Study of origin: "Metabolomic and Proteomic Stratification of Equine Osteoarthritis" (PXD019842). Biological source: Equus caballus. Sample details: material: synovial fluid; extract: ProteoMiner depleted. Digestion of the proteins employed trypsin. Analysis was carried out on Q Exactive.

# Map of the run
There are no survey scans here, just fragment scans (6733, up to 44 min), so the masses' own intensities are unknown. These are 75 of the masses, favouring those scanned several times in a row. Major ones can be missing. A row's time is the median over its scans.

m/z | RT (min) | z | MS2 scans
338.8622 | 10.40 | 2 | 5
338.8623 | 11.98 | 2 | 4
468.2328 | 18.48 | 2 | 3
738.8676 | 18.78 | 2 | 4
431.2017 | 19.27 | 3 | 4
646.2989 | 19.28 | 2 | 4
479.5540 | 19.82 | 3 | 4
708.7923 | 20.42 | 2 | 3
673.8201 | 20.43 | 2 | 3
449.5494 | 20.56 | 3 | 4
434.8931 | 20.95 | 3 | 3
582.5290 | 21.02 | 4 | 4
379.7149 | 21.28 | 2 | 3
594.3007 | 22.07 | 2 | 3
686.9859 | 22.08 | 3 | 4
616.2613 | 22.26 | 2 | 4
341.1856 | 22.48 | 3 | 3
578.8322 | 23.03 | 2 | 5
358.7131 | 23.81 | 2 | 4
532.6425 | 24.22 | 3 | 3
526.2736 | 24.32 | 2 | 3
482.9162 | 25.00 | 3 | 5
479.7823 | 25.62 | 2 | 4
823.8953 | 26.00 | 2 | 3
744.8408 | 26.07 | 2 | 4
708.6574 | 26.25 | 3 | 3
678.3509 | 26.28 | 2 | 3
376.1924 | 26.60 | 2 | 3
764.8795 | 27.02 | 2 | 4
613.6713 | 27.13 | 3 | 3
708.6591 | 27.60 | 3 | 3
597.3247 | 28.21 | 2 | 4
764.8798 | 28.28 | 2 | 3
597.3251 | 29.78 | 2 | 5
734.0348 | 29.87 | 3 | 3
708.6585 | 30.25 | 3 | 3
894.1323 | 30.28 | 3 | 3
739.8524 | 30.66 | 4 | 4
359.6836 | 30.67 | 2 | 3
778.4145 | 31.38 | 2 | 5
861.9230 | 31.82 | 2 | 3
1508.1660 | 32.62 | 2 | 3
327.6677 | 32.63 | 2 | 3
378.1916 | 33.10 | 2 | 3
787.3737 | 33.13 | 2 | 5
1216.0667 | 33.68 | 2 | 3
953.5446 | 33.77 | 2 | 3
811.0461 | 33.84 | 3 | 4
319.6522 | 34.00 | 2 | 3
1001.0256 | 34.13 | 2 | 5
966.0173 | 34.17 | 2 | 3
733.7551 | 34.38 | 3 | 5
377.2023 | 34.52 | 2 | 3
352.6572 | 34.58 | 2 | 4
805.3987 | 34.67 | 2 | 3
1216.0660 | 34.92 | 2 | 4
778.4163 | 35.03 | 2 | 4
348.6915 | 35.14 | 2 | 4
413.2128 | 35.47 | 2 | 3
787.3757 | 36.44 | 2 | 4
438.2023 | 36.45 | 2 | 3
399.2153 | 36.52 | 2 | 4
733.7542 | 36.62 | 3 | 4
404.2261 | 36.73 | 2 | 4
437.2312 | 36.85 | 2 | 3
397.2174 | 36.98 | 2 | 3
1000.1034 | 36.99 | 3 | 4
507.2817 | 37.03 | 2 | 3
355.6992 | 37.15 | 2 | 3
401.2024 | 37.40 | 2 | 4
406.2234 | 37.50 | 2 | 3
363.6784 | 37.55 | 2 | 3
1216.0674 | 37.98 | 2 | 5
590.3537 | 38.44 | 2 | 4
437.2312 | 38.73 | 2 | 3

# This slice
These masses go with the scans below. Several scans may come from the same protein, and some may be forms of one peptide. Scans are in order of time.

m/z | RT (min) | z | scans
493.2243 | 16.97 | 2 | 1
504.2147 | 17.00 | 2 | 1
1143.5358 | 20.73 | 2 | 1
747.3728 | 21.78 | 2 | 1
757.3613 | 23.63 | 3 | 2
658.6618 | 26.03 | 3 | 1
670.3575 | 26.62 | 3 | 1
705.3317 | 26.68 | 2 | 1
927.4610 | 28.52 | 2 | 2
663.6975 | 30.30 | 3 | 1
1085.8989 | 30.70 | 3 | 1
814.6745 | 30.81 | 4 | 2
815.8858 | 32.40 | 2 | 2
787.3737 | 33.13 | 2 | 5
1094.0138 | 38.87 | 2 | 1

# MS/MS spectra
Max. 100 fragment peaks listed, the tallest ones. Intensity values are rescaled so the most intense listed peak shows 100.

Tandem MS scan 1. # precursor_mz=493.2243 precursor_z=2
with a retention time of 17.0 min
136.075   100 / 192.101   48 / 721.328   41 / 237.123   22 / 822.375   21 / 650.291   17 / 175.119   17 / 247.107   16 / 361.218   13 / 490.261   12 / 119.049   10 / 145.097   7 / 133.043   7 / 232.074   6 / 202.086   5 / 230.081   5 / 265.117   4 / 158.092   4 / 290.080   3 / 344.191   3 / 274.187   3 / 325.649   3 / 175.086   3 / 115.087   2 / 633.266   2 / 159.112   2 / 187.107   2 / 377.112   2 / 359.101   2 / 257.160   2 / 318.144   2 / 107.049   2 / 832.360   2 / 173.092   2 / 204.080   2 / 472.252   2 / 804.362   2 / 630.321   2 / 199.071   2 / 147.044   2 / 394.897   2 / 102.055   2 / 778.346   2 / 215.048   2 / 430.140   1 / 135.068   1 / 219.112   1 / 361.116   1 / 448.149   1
Peptide call: YTAC(cam)ESVR
Conf.: 0.99
Protein: Prothrombin (F2, F7BFJ1)
Labelled peaks:
- E immonium, 102.055
- C(cam) immonium, 133.043
- Y immonium, 136.075
- internal TA-CO, 145.097
- y1-NH3, 158.092
- internal SV-CO, 159.112
- internal TA, 173.092
- y1, 175.119
- internal SV, 187.107
- internal AC(cam)-CO, 204.080
- internal AC(cam), 232.074
- a2, 237.123
- b2-H2O, 247.107
- y2-NH3, 257.160
- b2, 265.117
- y2, 274.187
- internal C(cam)E, 290.080
- b3-H2O, 318.144
- y5++, 325.649
- y3-NH3, 344.191
- internal C(cam)ES-H2O, 359.101
- internal AC(cam)E, 361.116
- y3, 361.218
- internal C(cam)ES, 377.112
- internal AC(cam)ES, 448.149
- y4-H2O, 472.252
- y4, 490.261
- y5-NH3, 633.266
- y5, 650.291
- y6, 721.328
- y7-H2O, 804.362
- y7, 822.375

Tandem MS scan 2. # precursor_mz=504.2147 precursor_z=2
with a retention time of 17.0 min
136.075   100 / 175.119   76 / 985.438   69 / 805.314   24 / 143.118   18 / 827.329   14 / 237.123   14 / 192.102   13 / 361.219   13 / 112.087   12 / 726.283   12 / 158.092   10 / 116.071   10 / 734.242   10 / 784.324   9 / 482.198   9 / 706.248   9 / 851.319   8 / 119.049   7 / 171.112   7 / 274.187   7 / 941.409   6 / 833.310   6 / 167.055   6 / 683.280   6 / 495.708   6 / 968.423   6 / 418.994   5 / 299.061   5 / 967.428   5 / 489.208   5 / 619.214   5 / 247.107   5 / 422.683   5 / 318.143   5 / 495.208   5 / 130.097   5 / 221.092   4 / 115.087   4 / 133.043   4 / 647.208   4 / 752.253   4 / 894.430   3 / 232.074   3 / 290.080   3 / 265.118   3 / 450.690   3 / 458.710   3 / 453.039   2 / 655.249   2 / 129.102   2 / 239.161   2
Compared with scan 1, this peptide measures about 21.98 Da heavier. The peaks in common include scan 1's b2, y1, y2 and y3.
Peptide call: YTAC(cam)ESVR + a sodium ion in place of a proton (+21.982 Da) (site open)
Conf.: 0.90
Protein: Prothrombin (F2, F7BFJ1)
Labelled peaks:
- R-NH3 immonium, 112.087
- C(cam) immonium, 133.043
- Y immonium, 136.075
- y1-NH3, 158.092
- y1, 175.119
- internal AC(cam), 232.074
- a2, 237.123
- b2-H2O, 247.107
- b2, 265.118
- y2, 274.187
- b3-H2O, 318.143
- y3, 361.219
- y7++, 422.683
- precursor-H2O++, 495.208
- precursor-H2O++ isotope, 495.708
- a5, 619.214
- b5, 647.208
- y5-NH3, 655.249
- a6, 706.248
- y6-NH3, 726.283
- b6, 734.242
- a7, 805.314
- y7-NH3, 827.329
- b7, 833.310

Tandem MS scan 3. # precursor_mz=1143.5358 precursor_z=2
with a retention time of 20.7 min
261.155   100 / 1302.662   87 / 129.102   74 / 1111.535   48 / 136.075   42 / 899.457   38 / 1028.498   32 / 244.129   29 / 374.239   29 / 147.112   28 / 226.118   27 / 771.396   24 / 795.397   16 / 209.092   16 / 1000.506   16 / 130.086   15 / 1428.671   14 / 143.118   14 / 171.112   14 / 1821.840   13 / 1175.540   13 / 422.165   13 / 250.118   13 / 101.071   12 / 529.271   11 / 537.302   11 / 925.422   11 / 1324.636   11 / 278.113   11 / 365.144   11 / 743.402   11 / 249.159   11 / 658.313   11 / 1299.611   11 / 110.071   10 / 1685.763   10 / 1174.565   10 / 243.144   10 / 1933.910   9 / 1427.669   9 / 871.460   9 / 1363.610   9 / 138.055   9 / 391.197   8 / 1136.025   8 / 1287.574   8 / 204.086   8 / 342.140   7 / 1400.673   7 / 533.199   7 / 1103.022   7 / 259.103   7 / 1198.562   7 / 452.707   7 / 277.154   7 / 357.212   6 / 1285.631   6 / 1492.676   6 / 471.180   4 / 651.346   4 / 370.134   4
Peptide call: AVSDRELQEM(ox)STQGSNYINK
Conf.: 0.99
Protein: Clusterin (CLU, Q29482)
Labelled peaks:
- Q immonium, 101.071
- y1-H2O, 129.102
- y1-NH3, 130.086
- Y immonium, 136.075
- a2, 143.118
- y1, 147.112
- b2, 171.112
- y2-H2O, 243.144
- y2-NH3, 244.129
- internal YI-CO, 249.159
- internal NY-CO, 250.118
- internal GSN, 259.103
- y2, 261.155
- internal YI, 277.154
- internal NY, 278.113
- y3-NH3, 357.212
- internal SNY, 365.144
- y3, 374.239
- internal NYI, 391.197
- internal GSNY, 422.165
- b5, 529.271
- y4, 537.302
- y5, 651.346
- b6, 658.313
- a7, 743.402
- b7, 771.396
- y7, 795.397
- a8, 871.460
- b8, 899.457
- a9, 1000.506
- b9, 1028.498
- y10, 1111.535
- b10, 1175.540
- b11-CH4SO, 1198.562
- b12-CH4SO, 1299.611
- b12, 1363.610
- b13-CH4SO, 1427.669
- b13-CH4SO isotope, 1428.671
- b16-CH4SO, 1685.763

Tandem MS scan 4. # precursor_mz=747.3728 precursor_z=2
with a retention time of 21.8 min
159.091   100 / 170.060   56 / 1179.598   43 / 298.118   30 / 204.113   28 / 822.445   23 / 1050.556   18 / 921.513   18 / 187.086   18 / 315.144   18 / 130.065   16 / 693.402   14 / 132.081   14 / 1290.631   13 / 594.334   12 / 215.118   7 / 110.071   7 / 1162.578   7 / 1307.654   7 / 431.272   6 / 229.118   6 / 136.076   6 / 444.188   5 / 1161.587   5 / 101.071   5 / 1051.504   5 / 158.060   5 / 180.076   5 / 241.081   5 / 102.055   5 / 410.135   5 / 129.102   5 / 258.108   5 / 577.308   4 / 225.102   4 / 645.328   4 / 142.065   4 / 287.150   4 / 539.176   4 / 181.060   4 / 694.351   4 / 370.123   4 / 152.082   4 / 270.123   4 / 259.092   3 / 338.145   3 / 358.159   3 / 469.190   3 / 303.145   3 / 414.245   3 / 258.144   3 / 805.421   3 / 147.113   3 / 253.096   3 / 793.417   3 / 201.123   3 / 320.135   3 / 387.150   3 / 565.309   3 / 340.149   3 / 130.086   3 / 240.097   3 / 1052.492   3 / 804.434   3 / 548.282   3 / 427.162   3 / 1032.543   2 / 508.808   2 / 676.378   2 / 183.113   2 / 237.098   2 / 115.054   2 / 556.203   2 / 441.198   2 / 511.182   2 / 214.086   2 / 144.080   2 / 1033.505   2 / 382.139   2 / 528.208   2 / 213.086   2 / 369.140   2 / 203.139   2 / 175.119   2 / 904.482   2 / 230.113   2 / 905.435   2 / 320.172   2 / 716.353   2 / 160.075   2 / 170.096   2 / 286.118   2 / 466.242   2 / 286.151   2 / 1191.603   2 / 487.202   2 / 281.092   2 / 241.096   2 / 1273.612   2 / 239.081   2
Peptide call: WQEEVEVYRQK
Conf.: 0.99
Protein: Apolipoprotein A-I (APOA1, A0A9L0RR06)
Labelled peaks:
- Q immonium, 101.071
- E immonium, 102.055
- y1-H2O, 129.102
- y1-NH3, 130.086
- Y immonium, 136.076
- y1, 147.113
- W immonium, 159.091
- internal EV-CO, 201.123
- internal EV, 229.118
- internal QE-CO, 230.113
- internal QE-H2O, 240.097
- internal EE-H2O, 241.081
- internal QE, 258.108
- y2-NH3, 258.144
- internal EE, 259.092
- a2, 287.150
- b2-NH3, 298.118
- b2, 315.144
- internal YR, 320.172
- internal EEV-H2O, 340.149
- internal EEV, 358.159
- internal QEE-H2O, 369.140
- internal QEE, 387.150
- y3-NH3, 414.245
- b3-NH3, 427.162
- y3, 431.272
- b3, 444.188
- internal EEVE, 487.202
- internal EVYR, 548.282
- b4-NH3, 556.203
- y4-NH3, 577.308
- y4, 594.334
- y10-H2O++, 645.328
- y5-NH3, 676.378
- y5, 693.402
- y6-H2O, 804.434
- y6-NH3, 805.421
- y6, 822.445
- y7-NH3, 904.482
- y7, 921.513
- y8-H2O, 1032.543
- y8, 1050.556
- y9-H2O, 1161.587
- y9-NH3, 1162.578
- y9, 1179.598
- y10-NH3, 1290.631
- y10, 1307.654

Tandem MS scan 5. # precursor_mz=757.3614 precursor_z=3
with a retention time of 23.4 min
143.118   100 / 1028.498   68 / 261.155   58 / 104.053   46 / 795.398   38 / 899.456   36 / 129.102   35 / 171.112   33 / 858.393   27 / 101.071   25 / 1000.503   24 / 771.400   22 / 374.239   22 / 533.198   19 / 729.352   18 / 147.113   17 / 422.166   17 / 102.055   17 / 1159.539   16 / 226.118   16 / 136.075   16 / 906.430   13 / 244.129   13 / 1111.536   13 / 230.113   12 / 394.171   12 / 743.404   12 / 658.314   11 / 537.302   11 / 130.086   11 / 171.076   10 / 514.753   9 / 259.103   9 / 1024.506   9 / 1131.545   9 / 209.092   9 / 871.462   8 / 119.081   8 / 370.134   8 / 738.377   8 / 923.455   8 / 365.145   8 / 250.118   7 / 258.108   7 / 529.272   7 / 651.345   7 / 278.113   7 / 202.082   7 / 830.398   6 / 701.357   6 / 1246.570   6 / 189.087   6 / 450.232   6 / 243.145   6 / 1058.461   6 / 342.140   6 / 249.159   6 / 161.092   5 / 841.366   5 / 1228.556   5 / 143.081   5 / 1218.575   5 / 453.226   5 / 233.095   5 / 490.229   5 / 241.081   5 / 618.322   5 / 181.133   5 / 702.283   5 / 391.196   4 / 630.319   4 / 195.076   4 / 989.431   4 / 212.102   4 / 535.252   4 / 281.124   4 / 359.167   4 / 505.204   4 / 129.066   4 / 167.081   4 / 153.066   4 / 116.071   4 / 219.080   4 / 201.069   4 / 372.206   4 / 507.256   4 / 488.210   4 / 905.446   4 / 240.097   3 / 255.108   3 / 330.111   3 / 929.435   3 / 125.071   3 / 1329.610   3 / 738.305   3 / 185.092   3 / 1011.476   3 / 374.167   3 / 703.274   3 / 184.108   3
Against scan 3, this peptide measures about 15.99 Da lighter. Shared peaks include scan 3's b9, y1, y2, y3, y4, y5, y7 and y10. Moved by the same mass: scan 3's b10 to 1159.539.
Peptide call: AVSDRELQEMSTQGSNYINK
Conf.: 0.99
Protein: Clusterin (CLU, Q29482)
Labelled peaks:
- Q immonium, 101.071
- E immonium, 102.055
- M immonium, 104.053
- y1-H2O, 129.102
- y1-NH3, 130.086
- Y immonium, 136.075
- a2, 143.118
- y1, 147.113
- internal ST-CO, 161.092
- internal ST-H2O, 171.076
- b2, 171.112
- internal ST, 189.087
- internal MS-H2O, 201.069
- internal SN, 202.082
- internal TQ-H2O, 212.102
- internal MS, 219.080
- internal TQ, 230.113
- internal QE-H2O, 240.097
- y2-H2O, 243.145
- y2-NH3, 244.129
- internal NY-CO, 250.118
- internal QE, 258.108
- internal GSN, 259.103
- y2, 261.155
- internal NY, 278.113
- internal SDR, 359.167
- internal SNY, 365.145
- internal STQG, 374.167
- y3, 374.239
- internal NYI, 391.196
- internal GSNY, 422.166
- b8++, 450.232
- y8-H2O++, 453.226
- internal SDRE, 488.210
- b9++, 514.753
- b5, 529.272
- y4, 537.302
- a6, 630.319
- y5, 651.345
- b6, 658.314
- y6, 738.377
- a7, 743.404
- b7, 771.400
- y7, 795.398
- b16-H2O++, 858.393
- a8, 871.462
- b8, 899.456
- y8-H2O, 905.446
- y8-NH3, 906.430
- y8, 923.455
- a9, 1000.503
- b9-NH3, 1011.476
- y9, 1024.506
- b9, 1028.498
- y10, 1111.536
- a10, 1131.545
- b10, 1159.539
- a11, 1218.575
- b11-H2O, 1228.556
- b11, 1246.570
- b12-H2O, 1329.610

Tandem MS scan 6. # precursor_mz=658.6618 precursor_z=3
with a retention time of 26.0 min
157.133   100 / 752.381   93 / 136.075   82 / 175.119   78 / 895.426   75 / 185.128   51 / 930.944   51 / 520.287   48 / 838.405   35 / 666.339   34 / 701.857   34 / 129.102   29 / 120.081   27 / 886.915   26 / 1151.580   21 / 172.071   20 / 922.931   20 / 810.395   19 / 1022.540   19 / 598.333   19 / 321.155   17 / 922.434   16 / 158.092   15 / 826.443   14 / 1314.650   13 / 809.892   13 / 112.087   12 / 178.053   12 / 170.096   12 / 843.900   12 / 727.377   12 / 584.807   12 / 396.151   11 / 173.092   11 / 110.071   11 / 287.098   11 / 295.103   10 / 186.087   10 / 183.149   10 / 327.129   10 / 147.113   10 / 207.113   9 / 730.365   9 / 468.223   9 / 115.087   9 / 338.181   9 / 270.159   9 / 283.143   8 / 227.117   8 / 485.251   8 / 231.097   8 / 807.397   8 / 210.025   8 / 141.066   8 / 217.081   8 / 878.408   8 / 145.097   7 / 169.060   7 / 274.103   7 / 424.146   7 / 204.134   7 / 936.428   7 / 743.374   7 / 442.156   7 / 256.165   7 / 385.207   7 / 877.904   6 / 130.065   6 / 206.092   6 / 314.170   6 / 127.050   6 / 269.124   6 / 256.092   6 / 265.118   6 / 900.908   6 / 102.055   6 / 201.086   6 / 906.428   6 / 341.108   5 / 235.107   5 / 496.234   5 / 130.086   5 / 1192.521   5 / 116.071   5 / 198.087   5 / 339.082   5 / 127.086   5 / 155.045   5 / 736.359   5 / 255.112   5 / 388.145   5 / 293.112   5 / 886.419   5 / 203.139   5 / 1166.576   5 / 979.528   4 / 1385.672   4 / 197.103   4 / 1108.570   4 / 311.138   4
Peptide call: LANGDTAYEGRVEIFYR
Conf.: 0.99
Protein: Galectin-3-binding protein (LGALS3BP, A0A3Q2I8H8)
Labelled peaks:
- E immonium, 102.055
- R-NH3 immonium, 112.087
- F immonium, 120.081
- Y immonium, 136.075
- internal TA-CO, 145.097
- a2, 157.133
- y1-NH3, 158.092
- internal NG, 172.071
- internal TA, 173.092
- y1, 175.119
- b2, 185.128
- internal AN, 186.087
- internal AY-CO, 207.113
- internal DT, 217.081
- internal AY, 235.107
- internal GDT-H2O, 256.092
- internal YE-CO, 265.118
- internal GDT, 274.103
- internal FY-CO, 283.143
- internal NGD, 287.098
- internal YE, 293.112
- internal FY, 311.138
- y2-NH3, 321.155
- y2, 338.181
- internal NGDT, 388.145
- y3-NH3, 468.223
- y3, 485.251
- y8++, 520.287
- y9++, 584.807
- y4, 598.333
- y10++, 666.339
- y11++, 701.857
- y5, 727.377
- b14-H2O++, 736.359
- y12-H2O++, 743.374
- y12++, 752.381
- y13++, 809.892
- y13++ isotope, 810.395
- y6, 826.443
- y14++, 838.405
- y15-H2O++, 886.419
- y15-NH3++, 886.915
- y15++, 895.426
- y16-NH3++, 922.434
- y16-NH3++ isotope, 922.931
- y16++, 930.944
- y8-NH3, 1022.540
- y9-NH3, 1151.580
- y10-NH3, 1314.650
- y11-NH3, 1385.672

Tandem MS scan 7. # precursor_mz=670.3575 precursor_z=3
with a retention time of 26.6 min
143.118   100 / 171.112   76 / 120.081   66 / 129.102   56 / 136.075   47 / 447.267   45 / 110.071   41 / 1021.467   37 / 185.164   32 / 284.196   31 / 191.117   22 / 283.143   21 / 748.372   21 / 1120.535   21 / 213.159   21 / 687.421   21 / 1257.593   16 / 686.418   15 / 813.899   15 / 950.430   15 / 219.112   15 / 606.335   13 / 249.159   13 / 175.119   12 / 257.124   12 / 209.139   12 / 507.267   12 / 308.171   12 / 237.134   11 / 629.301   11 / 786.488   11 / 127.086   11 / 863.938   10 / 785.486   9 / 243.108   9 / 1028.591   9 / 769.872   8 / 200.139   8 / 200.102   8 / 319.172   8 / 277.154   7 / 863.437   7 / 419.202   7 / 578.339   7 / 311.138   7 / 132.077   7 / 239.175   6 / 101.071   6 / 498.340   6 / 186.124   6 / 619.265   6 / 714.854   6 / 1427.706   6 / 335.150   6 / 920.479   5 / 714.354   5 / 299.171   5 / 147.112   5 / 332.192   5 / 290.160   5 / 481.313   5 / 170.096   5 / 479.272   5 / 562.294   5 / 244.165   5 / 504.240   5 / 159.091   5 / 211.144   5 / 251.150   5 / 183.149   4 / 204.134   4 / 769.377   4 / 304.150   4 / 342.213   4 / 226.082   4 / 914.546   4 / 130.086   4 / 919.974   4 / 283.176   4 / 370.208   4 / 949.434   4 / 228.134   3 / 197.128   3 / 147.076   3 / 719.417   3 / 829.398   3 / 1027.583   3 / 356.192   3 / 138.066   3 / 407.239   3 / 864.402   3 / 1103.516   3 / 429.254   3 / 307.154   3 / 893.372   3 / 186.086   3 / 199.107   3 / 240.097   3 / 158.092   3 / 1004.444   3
Peptide call: AVLVAQGLHVASDWDSRGK
Conf.: 0.99
Protein: Secreted phosphoprotein 1 (SPP1, F7AYC1)
Labelled peaks:
- Q immonium, 101.071
- H immonium, 110.071
- y1-H2O, 129.102
- y1-NH3, 130.086
- a2, 143.118
- y1, 147.112
- internal QG-CO, 158.092
- W immonium, 159.091
- b2, 171.112
- internal VL-CO, 185.164
- internal QG, 186.086
- y2-H2O, 186.124
- internal AQ, 200.102
- y2, 204.134
- internal HV-CO, 209.139
- internal VL, 213.159
- internal HV, 237.134
- internal LH, 251.150
- internal AQG, 257.124
- b3, 284.196
- internal VAQ, 299.171
- internal GLH, 308.171
- internal VAQG, 356.192
- internal AQGL, 370.208
- internal GLHV, 407.239
- y4-H2O, 429.254
- y4, 447.267
- y5, 562.294
- y11++, 629.301
- y13++, 714.354
- y13++ isotope, 714.854
- y6, 748.372
- y14-H2O++, 769.377
- y14-NH3++, 769.872
- y15++, 813.899
- y16++, 863.437
- y16++ isotope, 863.938
- y17++, 919.974
- y17++ isotope, 920.479
- y8, 950.430
- y9-NH3, 1004.444
- y9, 1021.467
- y10-NH3, 1103.516
- y10, 1120.535
- y11, 1257.593
- y13, 1427.706
Likely also present: FYNQVSTPLLR/2 at m/z 669.36, with y1 175.119, b2 311.138, y4 498.340, y6 686.418, y7 785.486, y9 1027.583

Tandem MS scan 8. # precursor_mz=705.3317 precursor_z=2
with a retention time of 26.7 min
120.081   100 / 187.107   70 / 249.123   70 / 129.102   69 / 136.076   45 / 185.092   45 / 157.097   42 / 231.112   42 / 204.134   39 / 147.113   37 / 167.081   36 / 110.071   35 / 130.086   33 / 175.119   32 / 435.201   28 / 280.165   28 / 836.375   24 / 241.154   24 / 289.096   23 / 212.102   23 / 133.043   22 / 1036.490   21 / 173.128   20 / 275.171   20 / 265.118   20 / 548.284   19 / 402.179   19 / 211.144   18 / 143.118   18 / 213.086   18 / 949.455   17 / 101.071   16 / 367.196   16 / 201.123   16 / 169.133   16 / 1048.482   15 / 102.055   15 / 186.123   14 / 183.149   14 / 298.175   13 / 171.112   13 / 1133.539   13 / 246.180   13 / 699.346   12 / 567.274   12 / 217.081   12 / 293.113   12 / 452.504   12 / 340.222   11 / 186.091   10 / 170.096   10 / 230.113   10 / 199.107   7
Peptide call: EFPSLC(cam)QLC(cam)AGK
Conf.: 0.99
Protein: Transferrin (TF, F6PKE1)
Labelled peaks:
- Q immonium, 101.071
- a1, 102.055
- F immonium, 120.081
- y1-H2O, 129.102
- y1-NH3, 130.086
- C(cam) immonium, 133.043
- y1, 147.113
- y2-H2O, 186.123
- y2-NH3, 187.107
- y2, 204.134
- a2, 249.123
- y3, 275.171
- internal PSL-H2O, 280.165
- internal C(cam)AG, 289.096
- internal PSL, 298.175
- internal LC(cam)Q, 402.179
- y4, 435.201
- y5, 548.284
- y10++, 567.274
- internal PSLC(cam)QL, 699.346
- y7, 836.375
- y8, 949.455
- y9, 1036.490
- y10, 1133.539

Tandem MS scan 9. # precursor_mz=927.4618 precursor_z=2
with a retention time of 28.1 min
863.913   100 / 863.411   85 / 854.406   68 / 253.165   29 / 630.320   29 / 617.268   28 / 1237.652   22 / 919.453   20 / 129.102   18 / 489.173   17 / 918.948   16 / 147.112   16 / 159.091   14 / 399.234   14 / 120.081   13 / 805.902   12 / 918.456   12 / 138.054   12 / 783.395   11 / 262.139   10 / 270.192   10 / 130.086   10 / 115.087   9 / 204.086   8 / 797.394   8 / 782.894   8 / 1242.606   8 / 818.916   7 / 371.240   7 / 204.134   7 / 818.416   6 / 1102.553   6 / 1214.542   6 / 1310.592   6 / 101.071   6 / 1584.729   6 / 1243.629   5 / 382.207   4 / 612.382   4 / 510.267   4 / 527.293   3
Peptide call: LREQLGPVTQDFWDK, carrying a sodium ion in place of a proton (+21.982 Da) at an undetermined site
Conf.: 0.40
Protein: Apolipoprotein A-I (APOA1, A0A9L0RR06), if the peptide is right
Labelled peaks:
- Q immonium, 101.071
- F immonium, 120.081
- y1-H2O, 129.102
- y1-NH3, 130.086
- y1, 147.112
- W immonium, 159.091
- b2-NH3, 253.165
- b2, 270.192
- a3, 371.240
- b3-NH3, 382.207
- b3, 399.234
- b4-NH3, 510.267
- b4, 527.293
- y4, 617.268
- b14++, 854.406
- precursor-H2O++, 918.456
- precursor-NH3++, 918.948
- precursor-NH3++ isotope, 919.453
- y10, 1214.542
- b11, 1237.652
- y11-NH3, 1310.592
- y13, 1584.729

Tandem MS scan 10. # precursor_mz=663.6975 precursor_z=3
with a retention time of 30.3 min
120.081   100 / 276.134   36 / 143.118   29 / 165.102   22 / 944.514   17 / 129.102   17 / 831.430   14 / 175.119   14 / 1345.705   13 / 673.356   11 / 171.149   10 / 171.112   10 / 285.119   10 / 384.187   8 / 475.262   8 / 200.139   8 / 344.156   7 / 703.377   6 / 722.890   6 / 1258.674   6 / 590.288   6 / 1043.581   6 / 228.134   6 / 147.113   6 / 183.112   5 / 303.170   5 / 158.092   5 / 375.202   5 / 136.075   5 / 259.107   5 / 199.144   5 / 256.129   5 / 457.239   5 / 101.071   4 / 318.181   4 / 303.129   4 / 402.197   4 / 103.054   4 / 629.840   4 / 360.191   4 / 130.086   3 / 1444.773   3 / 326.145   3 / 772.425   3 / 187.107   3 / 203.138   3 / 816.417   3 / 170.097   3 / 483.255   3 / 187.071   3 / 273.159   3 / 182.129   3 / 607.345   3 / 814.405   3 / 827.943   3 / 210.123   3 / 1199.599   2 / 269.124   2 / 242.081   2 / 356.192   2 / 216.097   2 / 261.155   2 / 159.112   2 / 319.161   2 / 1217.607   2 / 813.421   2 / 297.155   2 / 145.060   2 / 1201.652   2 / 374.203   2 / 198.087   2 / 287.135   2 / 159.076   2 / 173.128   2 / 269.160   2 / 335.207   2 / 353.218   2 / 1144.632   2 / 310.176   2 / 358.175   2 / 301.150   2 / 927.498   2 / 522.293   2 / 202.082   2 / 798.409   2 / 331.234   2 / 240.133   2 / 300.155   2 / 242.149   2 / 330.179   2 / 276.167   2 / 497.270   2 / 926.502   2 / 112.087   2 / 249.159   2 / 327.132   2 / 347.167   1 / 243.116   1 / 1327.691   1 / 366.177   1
Peptide call: GIFQVVSGGTVLQLDRGDK
Conf.: 0.99
Protein: Complement C1q subcomponent subunit A (C1QA, A0A9L0RPF6)
Labelled peaks:
- Q immonium, 101.071
- R-NH3 immonium, 112.087
- F immonium, 120.081
- y1-H2O, 129.102
- y1-NH3, 130.086
- a2, 143.118
- internal SG, 145.060
- y1, 147.113
- internal GT, 159.076
- internal VS-CO, 159.112
- b2, 171.112
- internal VV-CO, 171.149
- internal VS, 187.107
- internal GGT-H2O, 198.087
- internal VV, 199.144
- internal QV-CO, 200.139
- internal SGG, 202.082
- internal GGT, 216.097
- internal QV, 228.134
- internal LQ, 242.149
- internal FQ, 276.134
- y5-NH3++, 287.135
- y3-H2O, 301.150
- internal SGGT, 303.129
- b3, 318.181
- y3, 319.161
- internal FQV, 375.202
- y4, 475.262
- y9++, 522.293
- y5, 590.288
- y12++, 629.840
- y13++, 673.356
- y6, 703.377
- y14++, 722.890
- y15++, 772.425
- y7-H2O, 813.421
- y7-NH3, 814.405
- y16-NH3++, 827.943
- y7, 831.430
- y8-H2O, 926.502
- y8-H2O isotope, 927.498
- y8, 944.514
- y9, 1043.581
- y10, 1144.632
- y11, 1201.652
- y12, 1258.674
- y13-H2O, 1327.691
- y13, 1345.705
- y14, 1444.773

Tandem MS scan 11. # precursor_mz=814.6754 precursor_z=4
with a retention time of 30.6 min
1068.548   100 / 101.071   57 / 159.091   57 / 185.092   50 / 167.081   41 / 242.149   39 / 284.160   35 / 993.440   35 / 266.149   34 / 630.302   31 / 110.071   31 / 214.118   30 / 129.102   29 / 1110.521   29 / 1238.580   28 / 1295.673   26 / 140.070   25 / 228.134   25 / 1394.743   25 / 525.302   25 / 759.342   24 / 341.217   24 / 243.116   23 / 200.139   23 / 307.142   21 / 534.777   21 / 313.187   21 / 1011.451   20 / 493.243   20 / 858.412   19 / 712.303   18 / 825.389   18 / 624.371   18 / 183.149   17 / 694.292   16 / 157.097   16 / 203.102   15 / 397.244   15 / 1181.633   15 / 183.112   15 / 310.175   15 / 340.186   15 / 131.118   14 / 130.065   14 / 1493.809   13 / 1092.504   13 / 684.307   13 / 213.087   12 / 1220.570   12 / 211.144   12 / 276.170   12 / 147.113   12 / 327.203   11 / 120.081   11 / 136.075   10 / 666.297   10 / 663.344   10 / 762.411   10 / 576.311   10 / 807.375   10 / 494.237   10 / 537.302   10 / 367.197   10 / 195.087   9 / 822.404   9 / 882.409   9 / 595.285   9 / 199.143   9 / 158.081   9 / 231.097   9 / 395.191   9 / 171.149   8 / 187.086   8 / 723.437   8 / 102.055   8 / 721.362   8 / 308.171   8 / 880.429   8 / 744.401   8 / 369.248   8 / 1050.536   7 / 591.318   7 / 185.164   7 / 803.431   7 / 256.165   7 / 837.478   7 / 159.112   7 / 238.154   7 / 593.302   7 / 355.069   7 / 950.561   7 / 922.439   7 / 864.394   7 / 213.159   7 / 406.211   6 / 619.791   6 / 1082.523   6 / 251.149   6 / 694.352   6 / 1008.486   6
Peptide call: ETWTGHIGEVQPSVLQVVNLPIVEHSVC(cam)K
Conf.: 0.99
Protein: Prothrombin (F2, F7BFJ1)
Labelled peaks:
- Q immonium, 101.071
- a1, 102.055
- H immonium, 110.071
- y1-H2O, 129.102
- y1, 147.113
- internal PS-CO, 157.097
- W immonium, 159.091
- internal PS-H2O, 167.081
- internal VV-CO, 171.149
- internal LP-CO, 183.149
- internal PS, 185.092
- internal VL-CO, 185.164
- internal GH, 195.087
- internal VV, 199.143
- internal VQ-CO, 200.139
- a2, 203.102
- internal LP, 211.144
- b2-H2O, 213.087
- internal VL, 213.159
- internal VN, 214.118
- internal VQ, 228.134
- b2, 231.097
- internal LQ, 242.149
- internal HI, 251.149
- internal PSV-H2O, 266.149
- internal PSV, 284.160
- y2, 307.142
- internal GHI, 308.171
- internal VVN, 313.187
- internal QVV, 327.203
- internal VLQ, 341.217
- internal PSVL, 397.244
- y3, 406.211
- y4, 493.243
- internal PSVLQ, 525.302
- y9++, 534.777
- internal PIVEH, 576.311
- y10++, 591.318
- b11++, 619.791
- internal PSVLQV, 624.371
- y5, 630.302
- internal PIVEHS, 663.344
- a6, 684.307
- b6-H2O, 694.292
- b6, 712.303
- y6, 759.342
- b7-H2O, 807.375
- b7, 825.389
- y7, 858.412
- b8-H2O, 864.394
- b8, 882.409
- b9-H2O, 993.440
- b9, 1011.451
- y9-H2O, 1050.536
- y9, 1068.548
- a10, 1082.523
- b10-H2O, 1092.504
- b10, 1110.521
- y10, 1181.633
- b11-H2O, 1220.570
- b11, 1238.580
- y11, 1295.673
- y12, 1394.743
- y13, 1493.809

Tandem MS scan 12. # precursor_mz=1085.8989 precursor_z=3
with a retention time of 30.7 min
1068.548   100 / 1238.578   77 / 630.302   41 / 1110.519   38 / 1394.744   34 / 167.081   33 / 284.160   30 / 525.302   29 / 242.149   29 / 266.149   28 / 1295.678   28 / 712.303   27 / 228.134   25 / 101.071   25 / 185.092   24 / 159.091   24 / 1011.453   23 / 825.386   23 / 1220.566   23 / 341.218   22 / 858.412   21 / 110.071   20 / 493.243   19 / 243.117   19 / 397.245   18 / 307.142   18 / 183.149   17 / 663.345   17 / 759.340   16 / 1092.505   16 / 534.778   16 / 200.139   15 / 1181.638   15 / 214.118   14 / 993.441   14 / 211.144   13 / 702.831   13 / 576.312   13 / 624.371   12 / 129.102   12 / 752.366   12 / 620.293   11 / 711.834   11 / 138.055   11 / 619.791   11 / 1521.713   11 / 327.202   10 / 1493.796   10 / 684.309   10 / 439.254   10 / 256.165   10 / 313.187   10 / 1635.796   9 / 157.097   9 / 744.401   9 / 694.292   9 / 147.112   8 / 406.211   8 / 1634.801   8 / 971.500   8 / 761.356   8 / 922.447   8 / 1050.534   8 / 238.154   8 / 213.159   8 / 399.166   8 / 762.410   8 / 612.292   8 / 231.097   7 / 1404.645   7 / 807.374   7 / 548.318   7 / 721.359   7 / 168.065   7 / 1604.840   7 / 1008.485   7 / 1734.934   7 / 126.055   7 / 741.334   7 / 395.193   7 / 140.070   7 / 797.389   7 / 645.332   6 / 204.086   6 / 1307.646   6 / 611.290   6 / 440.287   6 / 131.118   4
The same neutral mass as scan 11, at another charge and at about the same time. The peaks in common include scan 11's y5, y6, y7, y9, y9++, y10, y11 and y12.
Peptide call: ETWTGHIGEVQPSVLQVVNLPIVEHSVC(cam)K
Conf.: 0.99
Protein: Prothrombin (F2, F7BFJ1)
Labelled peaks:
- Q immonium, 101.071
- H immonium, 110.071
- y1-H2O, 129.102
- y1, 147.112
- internal PS-CO, 157.097
- W immonium, 159.091
- internal PS-H2O, 167.081
- internal LP-CO, 183.149
- internal PS, 185.092
- internal VQ-CO, 200.139
- internal LP, 211.144
- internal VL, 213.159
- internal VN, 214.118
- internal VQ, 228.134
- b2, 231.097
- internal LQ, 242.149
- internal PSV-H2O, 266.149
- internal PSV, 284.160
- y2, 307.142
- internal VVN, 313.187
- internal QVV, 327.202
- internal VLQ, 341.218
- internal PSVL, 397.245
- b3-H2O, 399.166
- y3, 406.211
- internal PIVE, 439.254
- internal VLQV, 440.287
- y4, 493.243
- internal PSVLQ, 525.302
- y9++, 534.778
- internal PIVEH, 576.312
- y5-H2O, 612.292
- b11++, 619.791
- b11++ isotope, 620.293
- internal PSVLQV, 624.371
- y5, 630.302
- internal PIVEHS, 663.345
- a6, 684.309
- b6-H2O, 694.292
- b13-H2O++, 702.831
- b13++, 711.834
- b6, 712.303
- y6-H2O, 741.334
- b14-H2O++, 752.366
- y6, 759.340
- a7, 797.389
- b7-H2O, 807.374
- b7, 825.386
- y7, 858.412
- y8, 971.500
- b9-H2O, 993.441
- b9, 1011.453
- y9-H2O, 1050.534
- y9, 1068.548
- b10-H2O, 1092.505
- b10, 1110.519
- y10, 1181.638
- b11-H2O, 1220.566
- b11, 1238.578
- y11, 1295.678
- y12, 1394.744
- b13-H2O, 1404.645
- y14-NH3, 1604.840
- b15, 1634.801
- b15 isotope, 1635.796

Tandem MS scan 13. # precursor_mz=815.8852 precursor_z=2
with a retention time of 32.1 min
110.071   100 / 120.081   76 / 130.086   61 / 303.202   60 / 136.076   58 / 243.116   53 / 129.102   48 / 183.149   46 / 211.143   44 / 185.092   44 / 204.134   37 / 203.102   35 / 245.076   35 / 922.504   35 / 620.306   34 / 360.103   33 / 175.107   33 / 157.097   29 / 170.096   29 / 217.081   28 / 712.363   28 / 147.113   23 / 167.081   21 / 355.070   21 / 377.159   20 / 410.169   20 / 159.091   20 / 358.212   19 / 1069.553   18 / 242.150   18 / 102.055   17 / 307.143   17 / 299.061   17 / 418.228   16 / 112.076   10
Peptide call: TTDEDFPLFFD(cam)VK
Conf.: 0.25
Other possibilities: TTDEDFPLFFDVK(cam) (prob. 0.05)
Protein: Prothrombin (F2, F7BFJ1), if the peptide is right
Labelled peaks under the best match:
- E immonium, 102.055
- F immonium, 120.081
- y1-H2O, 129.102
- y1-NH3, 130.086
- y1, 147.113
- a2, 175.107
- b2-H2O, 185.092
- b2, 203.102
- internal FPL, 358.212
- internal DED, 360.103
- y3, 418.228
- y5, 712.363
- y7, 922.504

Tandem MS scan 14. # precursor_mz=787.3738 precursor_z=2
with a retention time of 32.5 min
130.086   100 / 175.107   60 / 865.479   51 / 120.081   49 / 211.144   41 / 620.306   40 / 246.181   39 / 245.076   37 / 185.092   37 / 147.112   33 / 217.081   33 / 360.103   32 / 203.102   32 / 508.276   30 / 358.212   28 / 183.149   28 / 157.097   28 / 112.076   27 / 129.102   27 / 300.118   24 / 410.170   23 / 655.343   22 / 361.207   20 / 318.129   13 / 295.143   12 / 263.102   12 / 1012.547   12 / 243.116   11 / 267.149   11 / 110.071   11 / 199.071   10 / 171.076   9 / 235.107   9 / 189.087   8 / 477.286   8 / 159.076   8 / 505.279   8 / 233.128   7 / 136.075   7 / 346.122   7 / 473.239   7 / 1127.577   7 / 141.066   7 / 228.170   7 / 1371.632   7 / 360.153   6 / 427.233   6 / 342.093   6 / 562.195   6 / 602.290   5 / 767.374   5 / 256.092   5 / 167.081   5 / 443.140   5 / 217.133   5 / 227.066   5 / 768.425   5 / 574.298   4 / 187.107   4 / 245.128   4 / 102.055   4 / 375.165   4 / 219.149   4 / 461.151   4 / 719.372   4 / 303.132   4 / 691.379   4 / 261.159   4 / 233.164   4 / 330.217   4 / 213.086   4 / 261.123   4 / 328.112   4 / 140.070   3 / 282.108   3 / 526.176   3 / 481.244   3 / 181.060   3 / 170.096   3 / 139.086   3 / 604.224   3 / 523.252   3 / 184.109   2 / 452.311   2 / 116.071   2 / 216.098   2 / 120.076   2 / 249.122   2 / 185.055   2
Peptide call: TTDEDFPLFFDVK
Conf.: 0.99
Protein: Prothrombin (F2, F7BFJ1)
Labelled peaks:
- E immonium, 102.055
- F immonium, 120.081
- y1-H2O, 129.102
- y1-NH3, 130.086
- y1, 147.112
- a2, 175.107
- internal PL-CO, 183.149
- b2-H2O, 185.092
- internal TD-CO, 189.087
- internal TD-H2O, 199.071
- b2, 203.102
- internal PL, 211.144
- internal TD, 217.081
- internal FP-CO, 217.133
- internal DE-H2O, 227.066
- y2-H2O, 228.170
- internal LF-CO, 233.164
- internal DF-CO, 235.107
- internal DE, 245.076
- internal FP, 245.128
- y2, 246.181
- internal LF, 261.159
- internal DF, 263.102
- internal FF-CO, 267.149
- internal FF, 295.143
- b3-H2O, 300.118
- b3, 318.129
- internal TDE-H2O, 328.112
- internal DED-H2O, 342.093
- internal TDE, 346.122
- internal FPL, 358.212
- internal DED, 360.103
- internal DFP, 360.153
- y3, 361.207
- internal FFD, 410.170
- internal TDED, 461.151
- internal DFPL, 473.239
- internal FPLF, 505.279
- y4, 508.276
- internal LFFD, 523.252
- b5, 562.195
- internal PLFFD, 620.306
- y5, 655.343
- internal PLFFDV, 719.372
- y6, 768.425
- y7, 865.479
- y8, 1012.547
- y9, 1127.577
- y11, 1371.632

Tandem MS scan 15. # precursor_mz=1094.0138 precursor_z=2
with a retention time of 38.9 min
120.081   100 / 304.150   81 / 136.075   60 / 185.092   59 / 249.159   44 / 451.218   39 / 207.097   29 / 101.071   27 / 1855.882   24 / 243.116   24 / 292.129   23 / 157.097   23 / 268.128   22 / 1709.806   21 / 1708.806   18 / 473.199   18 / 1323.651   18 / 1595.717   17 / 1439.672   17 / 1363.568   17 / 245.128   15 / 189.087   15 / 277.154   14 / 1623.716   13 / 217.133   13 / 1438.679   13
Peptide call: IYQGSEADSVFSGFLIFPST plus a sodium ion in place of a proton (+21.982 Da), site not determined
Conf.: 0.40
Protein: Complement C1q subcomponent subunit A (C1QA, A0A9L0RPF6), if the peptide is right
Labelled peaks:
- Q immonium, 101.071
- F immonium, 120.081
- Y immonium, 136.075
- internal PS-CO, 157.097
- internal PS, 185.092
- y2-H2O, 189.087
- y2, 207.097
- internal FP-CO, 217.133
- internal FP, 245.128
- a2, 249.159
- b2, 277.154
- internal YQ, 292.129
- y3, 304.150
- y4, 451.218
- b13, 1363.568
- y13, 1438.679
- y13 isotope, 1439.672
- b15, 1623.716

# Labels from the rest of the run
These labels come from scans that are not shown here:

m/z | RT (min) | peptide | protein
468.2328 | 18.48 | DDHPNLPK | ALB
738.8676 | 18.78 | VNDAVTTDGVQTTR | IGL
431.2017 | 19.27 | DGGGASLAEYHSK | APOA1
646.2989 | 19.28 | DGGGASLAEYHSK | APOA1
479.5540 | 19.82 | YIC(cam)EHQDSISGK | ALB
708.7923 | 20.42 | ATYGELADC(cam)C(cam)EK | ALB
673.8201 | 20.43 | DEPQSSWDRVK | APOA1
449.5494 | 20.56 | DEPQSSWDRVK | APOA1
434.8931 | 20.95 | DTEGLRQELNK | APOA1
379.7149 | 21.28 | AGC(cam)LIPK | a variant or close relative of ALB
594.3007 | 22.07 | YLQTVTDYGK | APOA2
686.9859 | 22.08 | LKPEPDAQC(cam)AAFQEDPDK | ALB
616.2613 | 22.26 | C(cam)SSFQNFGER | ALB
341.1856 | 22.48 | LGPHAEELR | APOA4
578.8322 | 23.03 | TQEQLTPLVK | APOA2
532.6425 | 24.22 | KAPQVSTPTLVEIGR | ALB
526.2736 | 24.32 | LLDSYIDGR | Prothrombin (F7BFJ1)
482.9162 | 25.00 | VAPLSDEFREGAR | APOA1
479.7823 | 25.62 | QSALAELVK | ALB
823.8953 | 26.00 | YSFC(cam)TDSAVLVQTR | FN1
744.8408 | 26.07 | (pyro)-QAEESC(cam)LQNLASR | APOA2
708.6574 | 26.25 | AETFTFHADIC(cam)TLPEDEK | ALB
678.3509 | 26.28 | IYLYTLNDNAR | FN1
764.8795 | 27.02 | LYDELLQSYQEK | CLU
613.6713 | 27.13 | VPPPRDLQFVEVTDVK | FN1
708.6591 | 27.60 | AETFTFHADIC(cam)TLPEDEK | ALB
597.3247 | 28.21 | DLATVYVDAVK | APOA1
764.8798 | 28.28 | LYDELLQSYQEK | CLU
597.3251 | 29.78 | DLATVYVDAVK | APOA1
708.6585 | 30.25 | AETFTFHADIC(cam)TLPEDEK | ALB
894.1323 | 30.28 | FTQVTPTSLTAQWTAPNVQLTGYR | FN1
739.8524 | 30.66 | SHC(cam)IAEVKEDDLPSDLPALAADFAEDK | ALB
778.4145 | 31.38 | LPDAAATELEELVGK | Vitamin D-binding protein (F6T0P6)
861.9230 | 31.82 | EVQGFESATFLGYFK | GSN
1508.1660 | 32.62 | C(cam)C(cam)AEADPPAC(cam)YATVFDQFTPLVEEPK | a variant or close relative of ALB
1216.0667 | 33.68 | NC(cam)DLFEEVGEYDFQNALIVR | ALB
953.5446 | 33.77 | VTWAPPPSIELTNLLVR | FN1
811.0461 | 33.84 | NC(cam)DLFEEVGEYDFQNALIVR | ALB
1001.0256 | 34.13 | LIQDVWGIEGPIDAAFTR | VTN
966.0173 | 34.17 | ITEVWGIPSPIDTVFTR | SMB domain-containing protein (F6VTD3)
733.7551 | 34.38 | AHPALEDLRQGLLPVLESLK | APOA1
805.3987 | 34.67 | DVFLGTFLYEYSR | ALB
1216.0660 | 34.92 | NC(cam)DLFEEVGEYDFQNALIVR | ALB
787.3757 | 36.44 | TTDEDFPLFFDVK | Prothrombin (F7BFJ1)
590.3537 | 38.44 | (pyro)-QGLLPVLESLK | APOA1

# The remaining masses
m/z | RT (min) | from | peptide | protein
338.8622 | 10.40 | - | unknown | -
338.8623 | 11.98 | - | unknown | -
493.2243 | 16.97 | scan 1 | YTAC(cam)ESVR | Prothrombin (F7BFJ1)
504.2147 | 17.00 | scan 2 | YTAC(cam)ESVR plus a sodium ion in place of a proton (+21.982 Da), site not determined | Prothrombin (F7BFJ1)
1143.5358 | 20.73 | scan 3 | AVSDRELQEM(ox)STQGSNYINK | CLU
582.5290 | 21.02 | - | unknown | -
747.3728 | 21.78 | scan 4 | WQEEVEVYRQK | APOA1
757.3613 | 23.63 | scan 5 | AVSDRELQEMSTQGSNYINK | CLU
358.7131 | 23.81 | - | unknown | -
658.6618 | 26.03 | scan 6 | LANGDTAYEGRVEIFYR | LGALS3BP
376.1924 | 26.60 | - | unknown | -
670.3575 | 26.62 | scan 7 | AVLVAQGLHVASDWDSRGK | SPP1
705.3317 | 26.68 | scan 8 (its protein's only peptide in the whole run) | EFPSLC(cam)QLC(cam)AGK | Transferrin (F6PKE1) (rests on one peptide)
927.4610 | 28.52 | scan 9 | LREQLGPVTQDFWDK with a sodium ion in place of a proton (+21.982 Da) (unlocalised) (only a guess) | APOA1, if the peptide is right
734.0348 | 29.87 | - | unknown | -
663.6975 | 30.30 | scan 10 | GIFQVVSGGTVLQLDRGDK | C1QA
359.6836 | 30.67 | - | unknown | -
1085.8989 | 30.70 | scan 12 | ETWTGHIGEVQPSVLQVVNLPIVEHSVC(cam)K | Prothrombin (F7BFJ1)
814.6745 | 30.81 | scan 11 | ETWTGHIGEVQPSVLQVVNLPIVEHSVC(cam)K | Prothrombin (F7BFJ1)
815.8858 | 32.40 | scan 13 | TTDEDFPLFFD(cam)VK (only a guess) | Prothrombin (F7BFJ1), if the peptide is right
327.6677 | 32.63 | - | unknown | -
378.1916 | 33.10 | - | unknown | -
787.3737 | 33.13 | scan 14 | TTDEDFPLFFDVK | Prothrombin (F7BFJ1)
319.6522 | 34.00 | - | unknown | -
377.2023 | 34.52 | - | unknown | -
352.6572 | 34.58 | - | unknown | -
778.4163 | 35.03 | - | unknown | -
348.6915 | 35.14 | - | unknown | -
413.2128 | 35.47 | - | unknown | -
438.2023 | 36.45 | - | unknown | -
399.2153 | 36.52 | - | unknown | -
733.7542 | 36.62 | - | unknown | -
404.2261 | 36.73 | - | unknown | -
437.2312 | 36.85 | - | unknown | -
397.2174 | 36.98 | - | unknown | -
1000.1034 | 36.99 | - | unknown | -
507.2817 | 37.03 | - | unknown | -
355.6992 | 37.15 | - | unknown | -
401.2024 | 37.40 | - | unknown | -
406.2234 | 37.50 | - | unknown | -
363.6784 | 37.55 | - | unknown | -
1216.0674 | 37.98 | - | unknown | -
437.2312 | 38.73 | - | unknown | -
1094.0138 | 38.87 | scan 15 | IYQGSEADSVFSGFLIFPST plus a sodium ion in place of a proton (+21.982 Da), site not determined (only a guess) | C1QA, if the peptide is right

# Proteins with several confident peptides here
- Scans 1, 2, 11, 12 and 14: 3 peptides of Prothrombin (F2, F7BFJ1). These scans cover residues 88-95, 315-327 and 509-537 of its 622 residues. Scan 13 may belong here too.